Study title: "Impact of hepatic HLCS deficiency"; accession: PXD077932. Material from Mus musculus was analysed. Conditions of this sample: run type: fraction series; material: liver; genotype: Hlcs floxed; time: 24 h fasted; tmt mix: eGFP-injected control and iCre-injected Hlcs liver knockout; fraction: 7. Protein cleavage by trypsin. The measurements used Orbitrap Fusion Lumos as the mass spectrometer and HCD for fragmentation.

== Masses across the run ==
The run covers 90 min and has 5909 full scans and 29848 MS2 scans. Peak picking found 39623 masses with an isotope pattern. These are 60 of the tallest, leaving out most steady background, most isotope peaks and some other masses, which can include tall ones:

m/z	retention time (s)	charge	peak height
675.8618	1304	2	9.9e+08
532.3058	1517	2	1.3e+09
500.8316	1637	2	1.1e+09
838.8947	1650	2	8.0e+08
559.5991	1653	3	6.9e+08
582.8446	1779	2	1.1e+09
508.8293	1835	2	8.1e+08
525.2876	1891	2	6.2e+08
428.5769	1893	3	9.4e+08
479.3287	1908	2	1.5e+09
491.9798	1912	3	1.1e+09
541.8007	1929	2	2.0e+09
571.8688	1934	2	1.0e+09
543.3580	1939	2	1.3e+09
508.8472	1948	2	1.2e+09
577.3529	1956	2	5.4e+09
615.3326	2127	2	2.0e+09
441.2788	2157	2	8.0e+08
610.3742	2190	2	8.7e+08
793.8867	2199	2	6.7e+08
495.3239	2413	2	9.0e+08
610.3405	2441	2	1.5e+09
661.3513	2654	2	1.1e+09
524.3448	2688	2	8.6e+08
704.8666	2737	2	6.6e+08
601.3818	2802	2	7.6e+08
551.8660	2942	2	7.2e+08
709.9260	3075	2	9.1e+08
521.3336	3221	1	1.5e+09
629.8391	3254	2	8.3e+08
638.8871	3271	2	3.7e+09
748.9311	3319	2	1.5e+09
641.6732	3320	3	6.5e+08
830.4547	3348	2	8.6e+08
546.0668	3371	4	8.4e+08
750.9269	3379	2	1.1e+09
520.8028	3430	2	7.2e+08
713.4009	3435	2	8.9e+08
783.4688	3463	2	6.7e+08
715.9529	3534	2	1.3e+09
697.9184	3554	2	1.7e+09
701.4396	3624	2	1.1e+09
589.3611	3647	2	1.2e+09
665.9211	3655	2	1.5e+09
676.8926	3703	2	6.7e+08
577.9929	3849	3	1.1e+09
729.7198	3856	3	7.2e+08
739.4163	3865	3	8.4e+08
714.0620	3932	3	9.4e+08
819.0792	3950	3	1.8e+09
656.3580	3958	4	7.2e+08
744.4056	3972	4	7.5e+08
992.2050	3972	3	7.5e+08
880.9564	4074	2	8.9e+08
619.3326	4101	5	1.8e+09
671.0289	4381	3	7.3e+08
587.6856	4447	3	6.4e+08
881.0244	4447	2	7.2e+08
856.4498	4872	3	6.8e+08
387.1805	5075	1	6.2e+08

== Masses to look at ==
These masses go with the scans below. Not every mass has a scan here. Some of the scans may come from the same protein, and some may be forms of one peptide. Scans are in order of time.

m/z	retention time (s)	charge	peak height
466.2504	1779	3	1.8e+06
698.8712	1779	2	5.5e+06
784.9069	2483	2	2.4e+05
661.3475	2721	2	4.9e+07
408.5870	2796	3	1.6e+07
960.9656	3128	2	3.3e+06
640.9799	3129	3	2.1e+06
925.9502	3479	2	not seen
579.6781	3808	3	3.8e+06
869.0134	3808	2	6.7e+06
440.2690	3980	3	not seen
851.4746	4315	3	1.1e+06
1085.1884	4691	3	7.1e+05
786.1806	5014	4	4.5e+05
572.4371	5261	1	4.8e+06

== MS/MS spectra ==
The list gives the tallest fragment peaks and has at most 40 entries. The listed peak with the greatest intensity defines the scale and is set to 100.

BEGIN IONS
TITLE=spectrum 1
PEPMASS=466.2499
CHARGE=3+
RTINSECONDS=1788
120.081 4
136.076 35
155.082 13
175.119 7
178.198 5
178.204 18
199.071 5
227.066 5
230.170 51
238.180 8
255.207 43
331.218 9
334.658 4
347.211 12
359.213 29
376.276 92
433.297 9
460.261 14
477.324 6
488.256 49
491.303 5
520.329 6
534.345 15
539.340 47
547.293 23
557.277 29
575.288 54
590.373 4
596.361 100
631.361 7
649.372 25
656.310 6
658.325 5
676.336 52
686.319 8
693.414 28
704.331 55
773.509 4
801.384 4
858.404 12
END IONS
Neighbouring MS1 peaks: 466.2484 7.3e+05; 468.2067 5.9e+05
Fragment ions: 376.276 is y1, 539.340 is y2, 596.361 is y3, 693.414 is y4, 347.211 is y4++, 359.213 is b1, 488.256 is b2, 575.288 is b3, 704.331 is b4, 801.384 is b5, 858.404 is b6, 557.277 is b3-H2O, 686.319 is b4-H2O, 331.218 is a1, 460.261 is a2, 547.293 is a3, 676.336 is a4, 155.082 is int. PG, 136.076 is immonium Y, 230.170 is tag ion
Candidate: (tmt)-EESEPGYK(tmt) (99%)
From: Glutamine--tRNA ligase (Qars1, Q8BML9)

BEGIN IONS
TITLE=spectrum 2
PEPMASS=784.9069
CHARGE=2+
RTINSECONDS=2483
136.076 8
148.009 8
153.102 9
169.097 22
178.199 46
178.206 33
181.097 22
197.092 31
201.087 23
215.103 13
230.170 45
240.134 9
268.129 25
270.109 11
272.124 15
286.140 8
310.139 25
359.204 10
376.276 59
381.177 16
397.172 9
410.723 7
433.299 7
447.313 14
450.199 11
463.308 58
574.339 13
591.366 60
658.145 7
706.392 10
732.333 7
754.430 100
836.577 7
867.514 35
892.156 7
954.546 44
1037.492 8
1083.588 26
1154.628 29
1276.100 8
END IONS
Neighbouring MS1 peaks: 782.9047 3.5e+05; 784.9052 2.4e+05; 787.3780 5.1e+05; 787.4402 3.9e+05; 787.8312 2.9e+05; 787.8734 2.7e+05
Fragment ions: no ion series assigned
Candidate: unassigned

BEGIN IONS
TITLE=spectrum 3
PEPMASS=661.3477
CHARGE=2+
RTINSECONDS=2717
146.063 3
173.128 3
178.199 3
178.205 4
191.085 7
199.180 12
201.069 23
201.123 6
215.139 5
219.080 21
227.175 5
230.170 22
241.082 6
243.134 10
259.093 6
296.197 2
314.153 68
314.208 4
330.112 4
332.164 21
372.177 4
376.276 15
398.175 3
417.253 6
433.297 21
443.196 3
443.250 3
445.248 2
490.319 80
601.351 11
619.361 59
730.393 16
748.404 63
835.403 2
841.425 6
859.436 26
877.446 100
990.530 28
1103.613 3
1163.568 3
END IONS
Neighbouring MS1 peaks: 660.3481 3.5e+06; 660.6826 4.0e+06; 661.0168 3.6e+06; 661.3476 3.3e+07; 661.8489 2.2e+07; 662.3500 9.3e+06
Fragment ions: 376.276 is y1, 433.297 is y2, 490.319 is y3, 619.361 is y4, 748.404 is y5, 877.446 is y6, 990.530 is y7, 1103.613 is y8, 219.080 is b2, 332.164 is b3, 445.248 is b4, 601.351 is y4-H2O, 730.393 is y5-H2O, 859.436 is y6-H2O, 201.069 is b2-H2O, 314.153 is b3-H2O, 191.085 is a2, 417.253 is a4, 173.128 is int. SL-CO, 199.180 is int. LI-CO, 201.123 is int. SL, 215.139 is int. IE-CO, 227.175 is int. LI, 241.082 is int. EE-H2O, 243.134 is int. IE, 259.093 is int. EE, 296.197 is int. SLI-H2O, 314.208 is int. SLI, 372.177 is int. IEE, 443.250 is int. SLIE, 230.170 is tag ion
Candidate: MSLIEEEGGK(tmt) (99%)
From: Glycogen phosphorylase, liver form (Pygl, Q9ET01)

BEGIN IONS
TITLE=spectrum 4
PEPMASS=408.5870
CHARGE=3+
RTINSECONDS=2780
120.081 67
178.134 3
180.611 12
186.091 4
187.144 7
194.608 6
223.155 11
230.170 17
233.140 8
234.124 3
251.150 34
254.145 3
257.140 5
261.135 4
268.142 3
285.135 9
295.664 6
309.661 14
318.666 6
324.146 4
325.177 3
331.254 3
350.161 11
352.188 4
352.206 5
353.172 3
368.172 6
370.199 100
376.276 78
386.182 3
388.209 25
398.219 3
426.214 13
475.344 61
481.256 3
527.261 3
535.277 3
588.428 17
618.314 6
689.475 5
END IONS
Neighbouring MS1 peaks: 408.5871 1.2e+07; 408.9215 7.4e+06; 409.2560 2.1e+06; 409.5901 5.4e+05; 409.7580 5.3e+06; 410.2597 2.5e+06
Fragment ions: 376.276 is y1, 475.344 is y2, 588.428 is y3, 689.475 is y4, 251.150 is b2, 388.209 is b3, 194.608 is b3++, 535.277 is b4, 268.142 is b4++, 318.666 is b5++, 233.140 is b2-H2O, 370.199 is b3-H2O, 618.314 is b5-H2O, 309.661 is b5-H2O++, 223.155 is a2, 257.140 is int. HF-CO, 285.135 is int. HF, 368.172 is int. HFT-H2O, 386.182 is int. HFT, 398.219 is int. LHF, 120.081 is immonium F, 230.170 is tag ion
Candidate: HLHFTLVK(tmt) (99%)
From: Glycogen phosphorylase, liver form (Pygl, Q9ET01) (or a close relative)

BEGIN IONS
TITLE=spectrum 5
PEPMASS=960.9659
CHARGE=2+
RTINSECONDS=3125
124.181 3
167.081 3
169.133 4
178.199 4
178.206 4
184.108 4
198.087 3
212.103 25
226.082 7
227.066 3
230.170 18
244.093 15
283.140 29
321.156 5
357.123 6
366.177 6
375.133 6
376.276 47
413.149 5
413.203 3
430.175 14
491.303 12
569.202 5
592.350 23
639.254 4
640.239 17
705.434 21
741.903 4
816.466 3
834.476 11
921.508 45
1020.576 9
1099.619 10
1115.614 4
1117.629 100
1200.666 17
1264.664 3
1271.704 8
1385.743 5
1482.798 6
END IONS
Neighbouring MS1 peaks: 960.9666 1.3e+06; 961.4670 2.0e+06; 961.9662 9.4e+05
Fragment ions: 376.276 is y1, 491.303 is y2, 592.350 is y3, 705.434 is y4, 834.476 is y5, 921.508 is y6, 1020.576 is y7, 1117.629 is y8, 1264.664 is y9, 244.093 is b2, 375.133 is b3, 816.466 is y5-H2O, 1099.619 is y8-H2O, 1200.666 is y9-CH4SO, 1271.704 is y10-CH4SO, 1385.743 is y11-CH4SO, 1482.798 is y12-CH4SO, 226.082 is b2-H2O, 227.066 is b2-NH3, 357.123 is b3-H2O, 569.202 is b5-NH3, 639.254 is b6-H2O, 640.239 is b6-NH3, 184.108 is int. PN-CO, 212.103 is int. PN, 283.140 is int. PNA, 413.203 is int. PVSE, 430.175 is int. PNAM(ox), 230.170 is tag ion
Candidate: QDMPNAM(ox)PVSELTDK(tmt) (99%)
From: ADP-ribosylation factor 5 (Arf5, P84084)

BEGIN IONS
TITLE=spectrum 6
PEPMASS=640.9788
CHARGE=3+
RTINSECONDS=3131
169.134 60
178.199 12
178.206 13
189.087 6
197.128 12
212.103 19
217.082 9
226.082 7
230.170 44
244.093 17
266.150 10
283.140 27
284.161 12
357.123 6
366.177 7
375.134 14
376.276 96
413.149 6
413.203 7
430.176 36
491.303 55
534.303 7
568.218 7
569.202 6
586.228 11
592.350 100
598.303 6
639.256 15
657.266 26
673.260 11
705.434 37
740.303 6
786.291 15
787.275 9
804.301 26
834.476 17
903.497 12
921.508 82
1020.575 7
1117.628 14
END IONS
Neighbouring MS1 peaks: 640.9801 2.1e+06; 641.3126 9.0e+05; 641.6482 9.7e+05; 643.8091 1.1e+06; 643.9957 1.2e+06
The same neutral mass as scan 5, at another charge and at about the same time. Shared peaks include scan 5's y1, y2, y3, y4, y5, y6, y7 and y8.
Fragment ions: 376.276 is y1, 491.303 is y2, 592.350 is y3, 705.434 is y4, 834.476 is y5, 921.508 is y6, 1020.575 is y7, 1117.628 is y8, 244.093 is b2, 375.134 is b3, 586.228 is b5, 657.266 is b6, 804.301 is b7, 903.497 is y6-H2O, 226.082 is b2-H2O, 357.123 is b3-H2O, 568.218 is b5-H2O, 569.202 is b5-NH3, 639.256 is b6-H2O, 740.303 is b7-CH4SO, 786.291 is b7-H2O, 787.275 is b7-NH3, 169.134 is int. PV-CO, 189.087 is int. SE-CO, 197.128 is int. PV, 212.103 is int. PN, 217.082 is int. SE, 266.150 is int. PVS-H2O, 283.140 is int. PNA, 284.161 is int. PVS, 413.203 is int. PVSE, 430.176 is int. PNAM(ox), 230.170 is tag ion
Candidate: QDMPNAM(ox)PVSELTDK(tmt) (99%)
From: ADP-ribosylation factor 5 (Arf5, P84084)

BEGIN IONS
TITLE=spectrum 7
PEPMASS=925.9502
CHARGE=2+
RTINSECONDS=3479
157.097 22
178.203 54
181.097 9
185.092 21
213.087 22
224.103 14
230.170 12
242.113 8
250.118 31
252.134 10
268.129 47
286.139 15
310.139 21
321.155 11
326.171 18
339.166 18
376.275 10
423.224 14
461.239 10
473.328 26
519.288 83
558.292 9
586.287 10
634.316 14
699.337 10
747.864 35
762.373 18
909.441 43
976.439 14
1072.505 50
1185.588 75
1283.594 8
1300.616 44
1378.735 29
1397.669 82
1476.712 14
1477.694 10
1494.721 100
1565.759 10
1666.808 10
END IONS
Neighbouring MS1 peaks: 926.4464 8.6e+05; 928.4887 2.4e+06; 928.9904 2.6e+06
Fragment ions: 519.288 is y5, 634.316 is y6, 762.373 is y7, 909.441 is y8, 1072.505 is y9, 1185.588 is y10, 1300.616 is y11, 1397.669 is y12, 699.337 is y12++, 1494.721 is y13, 747.864 is y13++, 1565.759 is y14, 1666.808 is y15, 185.092 is b2, 286.139 is b3, 1283.594 is y11-NH3, 1476.712 is y13-H2O, 1477.694 is y13-NH3, 268.129 is b3-H2O, 339.166 is b4-H2O, 157.097 is a2, 213.087 is int. PD, 310.139 is int. PPD, 326.171 is int. PDL, 423.224 is int. PPDL, 586.287 is int. PPDLY
Candidate: SPTAPPDLYFQDSGLSR (99%)
From: Monoacylglycerol lipase ABHD2 (Abhd2, Q9QXM0)

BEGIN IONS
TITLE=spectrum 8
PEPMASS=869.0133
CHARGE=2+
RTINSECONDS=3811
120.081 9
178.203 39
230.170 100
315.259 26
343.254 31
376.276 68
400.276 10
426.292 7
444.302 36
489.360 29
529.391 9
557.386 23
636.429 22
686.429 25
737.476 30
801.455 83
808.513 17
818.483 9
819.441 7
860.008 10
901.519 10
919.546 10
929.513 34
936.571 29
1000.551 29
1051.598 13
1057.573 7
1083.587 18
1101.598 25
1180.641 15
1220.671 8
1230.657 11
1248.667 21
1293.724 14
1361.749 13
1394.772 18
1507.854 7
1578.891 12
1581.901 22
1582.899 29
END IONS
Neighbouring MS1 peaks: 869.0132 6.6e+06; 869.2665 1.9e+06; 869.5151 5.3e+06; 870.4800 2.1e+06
Fragment ions: 376.276 is y1, 489.360 is y2, 636.429 is y3, 737.476 is y4, 808.513 is y5, 936.571 is y6, 1051.598 is y7, 1180.641 is y8, 1293.724 is y9, 1394.772 is y10, 343.254 is b1, 444.302 is b2, 557.386 is b3, 686.429 is b4, 801.455 is b5, 929.513 is b6, 1000.551 is b7, 1101.598 is b8, 1248.667 is b9, 1361.749 is b10, 919.546 is y6-NH3, 426.292 is b2-H2O, 1083.587 is b8-H2O, 1230.657 is b9-H2O, 315.259 is a1, 529.391 is a3, 901.519 is a6, 1220.671 is a9, 860.008 is prec-H2O++, 120.081 is immonium F, 230.170 is tag ion
Candidate: (tmt)-LTLEDQATFIK(tmt) (99%)
From: Dystroglycan 1 (Dag1, Q62165)

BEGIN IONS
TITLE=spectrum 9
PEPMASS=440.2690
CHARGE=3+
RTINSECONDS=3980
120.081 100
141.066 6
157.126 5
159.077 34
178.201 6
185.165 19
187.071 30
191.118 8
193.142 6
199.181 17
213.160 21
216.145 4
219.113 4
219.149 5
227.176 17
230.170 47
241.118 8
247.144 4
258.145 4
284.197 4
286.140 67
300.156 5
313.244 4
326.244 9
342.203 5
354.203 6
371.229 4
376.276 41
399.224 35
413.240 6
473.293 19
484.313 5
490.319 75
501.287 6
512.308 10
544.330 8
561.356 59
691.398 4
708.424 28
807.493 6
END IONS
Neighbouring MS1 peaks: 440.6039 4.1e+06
Fragment ions: 376.276 is y1, 490.319 is y2, 561.356 is y3, 708.424 is y4, 807.493 is y5, 187.071 is b2, 286.140 is b3, 399.224 is b4, 512.308 is b5, 473.293 is y2-NH3, 544.330 is y3-NH3, 691.398 is y4-NH3, 159.077 is a2, 258.145 is a3, 371.229 is a4, 484.313 is a5, 185.165 is int. VL-CO, 191.118 is int. FA-CO, 199.181 is int. LL-CO, 213.160 is int. VL, 219.113 is int. FA, 219.149 is int. VF-CO, 227.176 is int. LL, 247.144 is int. VF, 284.197 is int. AVL, 326.244 is int. VLL, 120.081 is immonium F, 230.170 is tag ion
Candidate: DAVLLVFANK(tmt) (99%)
From: ADP-ribosylation factor 5 (Arf5, P84084) (or a close relative)

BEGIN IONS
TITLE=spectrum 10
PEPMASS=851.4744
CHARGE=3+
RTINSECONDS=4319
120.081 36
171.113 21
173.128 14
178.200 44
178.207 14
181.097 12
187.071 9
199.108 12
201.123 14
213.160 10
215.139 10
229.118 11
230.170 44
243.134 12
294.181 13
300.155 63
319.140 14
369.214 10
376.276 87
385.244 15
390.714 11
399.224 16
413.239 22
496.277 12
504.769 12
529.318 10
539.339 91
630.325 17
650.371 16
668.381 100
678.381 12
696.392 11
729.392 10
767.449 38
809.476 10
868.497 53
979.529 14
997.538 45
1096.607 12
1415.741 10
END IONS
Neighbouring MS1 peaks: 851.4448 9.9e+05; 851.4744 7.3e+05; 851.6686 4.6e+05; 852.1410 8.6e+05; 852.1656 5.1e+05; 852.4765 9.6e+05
Fragment ions: 376.276 is y1, 539.339 is y2, 668.381 is y3, 767.449 is y4, 868.497 is y5, 997.538 is y6, 1096.607 is y7, 171.113 is b2, 300.155 is b3, 413.239 is b4, 650.371 is y3-H2O, 979.529 is y6-H2O, 696.392 is b7-H2O, 809.476 is b8-H2O, 385.244 is a4, 173.128 is int. VT-CO, 181.097 is int. PT-H2O, 187.071 is int. GE, 199.108 is int. PT, 201.123 is int. VT, 213.160 is int. IV, 215.139 is int. TI, 229.118 is int. VE, 243.134 is int. EI, 319.140 is int. GFN, 369.214 is int. PTIG, 399.224 is int. GEIV, 630.325 is int. PTIGFN, 120.081 is immonium F, 230.170 is tag ion
Candidate: LGEIVTTIPTIGFNVETVEYK(tmt) (99%)
From: ADP-ribosylation factor 5 (Arf5, P84084) (or a close relative)

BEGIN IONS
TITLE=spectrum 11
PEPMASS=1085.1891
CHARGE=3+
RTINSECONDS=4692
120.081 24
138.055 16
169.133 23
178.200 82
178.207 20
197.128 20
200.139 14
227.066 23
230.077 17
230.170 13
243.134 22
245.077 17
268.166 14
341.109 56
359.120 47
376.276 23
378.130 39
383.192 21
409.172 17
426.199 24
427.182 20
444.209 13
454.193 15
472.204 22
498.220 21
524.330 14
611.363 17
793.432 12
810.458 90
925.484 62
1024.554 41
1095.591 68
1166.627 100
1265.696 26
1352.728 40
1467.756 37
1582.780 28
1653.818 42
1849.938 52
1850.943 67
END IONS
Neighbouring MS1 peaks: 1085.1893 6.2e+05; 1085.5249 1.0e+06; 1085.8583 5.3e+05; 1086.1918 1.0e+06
Fragment ions: 524.330 is y4, 611.363 is y5, 810.458 is y7, 925.484 is y8, 1024.554 is y9, 1095.591 is y10, 1166.627 is y11, 1265.696 is y12, 1352.728 is y13, 1467.756 is y14, 1582.780 is y15, 1653.818 is y16, 1849.938 is y18, 245.077 is b2, 359.120 is b3, 472.204 is b4, 793.432 is y7-NH3, 227.066 is b2-H2O, 341.109 is b3-H2O, 454.193 is b4-H2O, 444.209 is a4, 169.133 is int. PV-CO, 197.128 is int. PV, 230.077 is int. DN, 243.134 is int. IE, 268.166 is int. PVA, 378.130 is int. FDD, 383.192 is int. PVAD, 498.220 is int. PVADD, 120.081 is immonium F, 1850.943 is y18 isotope
Candidate: EDNIELAFDDLEPVADDSVAAVDQASHLVR (99%)
From: Unconventional myosin-XVIIIa (Myo18a, Q9JMH9)

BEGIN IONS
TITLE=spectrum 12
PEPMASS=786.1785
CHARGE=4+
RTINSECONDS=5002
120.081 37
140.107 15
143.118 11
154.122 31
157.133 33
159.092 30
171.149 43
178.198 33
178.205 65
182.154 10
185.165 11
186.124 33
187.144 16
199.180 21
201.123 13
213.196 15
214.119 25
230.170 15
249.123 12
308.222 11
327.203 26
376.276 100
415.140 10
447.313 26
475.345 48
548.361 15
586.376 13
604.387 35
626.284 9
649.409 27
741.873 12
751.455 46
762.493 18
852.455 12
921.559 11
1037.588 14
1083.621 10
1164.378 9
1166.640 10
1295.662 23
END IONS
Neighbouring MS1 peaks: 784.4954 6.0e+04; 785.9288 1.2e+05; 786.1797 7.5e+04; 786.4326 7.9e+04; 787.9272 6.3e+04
Fragment ions: no ion series assigned
Candidate: unassigned

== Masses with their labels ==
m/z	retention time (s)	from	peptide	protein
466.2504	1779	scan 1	(tmt)-EESEPGYK(tmt)	Qars1
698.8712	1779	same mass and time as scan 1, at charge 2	(tmt)-EESEPGYK(tmt)	Qars1
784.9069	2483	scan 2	unlabelled	-
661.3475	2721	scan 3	MSLIEEEGGK(tmt)	Pygl
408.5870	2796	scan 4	HLHFTLVK(tmt)	Pygl (or a close relative)
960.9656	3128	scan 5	QDMPNAM(ox)PVSELTDK(tmt)	Arf5
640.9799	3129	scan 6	QDMPNAM(ox)PVSELTDK(tmt)	Arf5
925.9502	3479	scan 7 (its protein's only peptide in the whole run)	SPTAPPDLYFQDSGLSR	Abhd2 (rests on one peptide)
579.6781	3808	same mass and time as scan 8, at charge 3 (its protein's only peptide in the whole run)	(tmt)-LTLEDQATFIK(tmt)	Dag1 (rests on one peptide)
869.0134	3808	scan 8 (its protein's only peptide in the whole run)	(tmt)-LTLEDQATFIK(tmt)	Dag1 (rests on one peptide)
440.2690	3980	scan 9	DAVLLVFANK(tmt)	Arf5 (or a close relative)
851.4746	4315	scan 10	LGEIVTTIPTIGFNVETVEYK(tmt)	Arf5 (or a close relative)
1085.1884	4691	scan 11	EDNIELAFDDLEPVADDSVAAVDQASHLVR	Myo18a
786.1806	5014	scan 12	unlabelled	-
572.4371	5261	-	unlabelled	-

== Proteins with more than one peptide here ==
- Scans 3 and 4: 2 peptides of Glycogen phosphorylase, liver form (Pygl, Q9ET01). These scans cover residues 35-42 and 429-438 of its 850 residues. 1 of the peptides could also come from a close relative.
- Scans 5, 6, 9 and 10: 3 peptides of ADP-ribosylation factor 5 (Arf5, P84084). These scans cover residues 39-59 and 118-142 of its 180 residues. 2 of the peptides could also come from a close relative.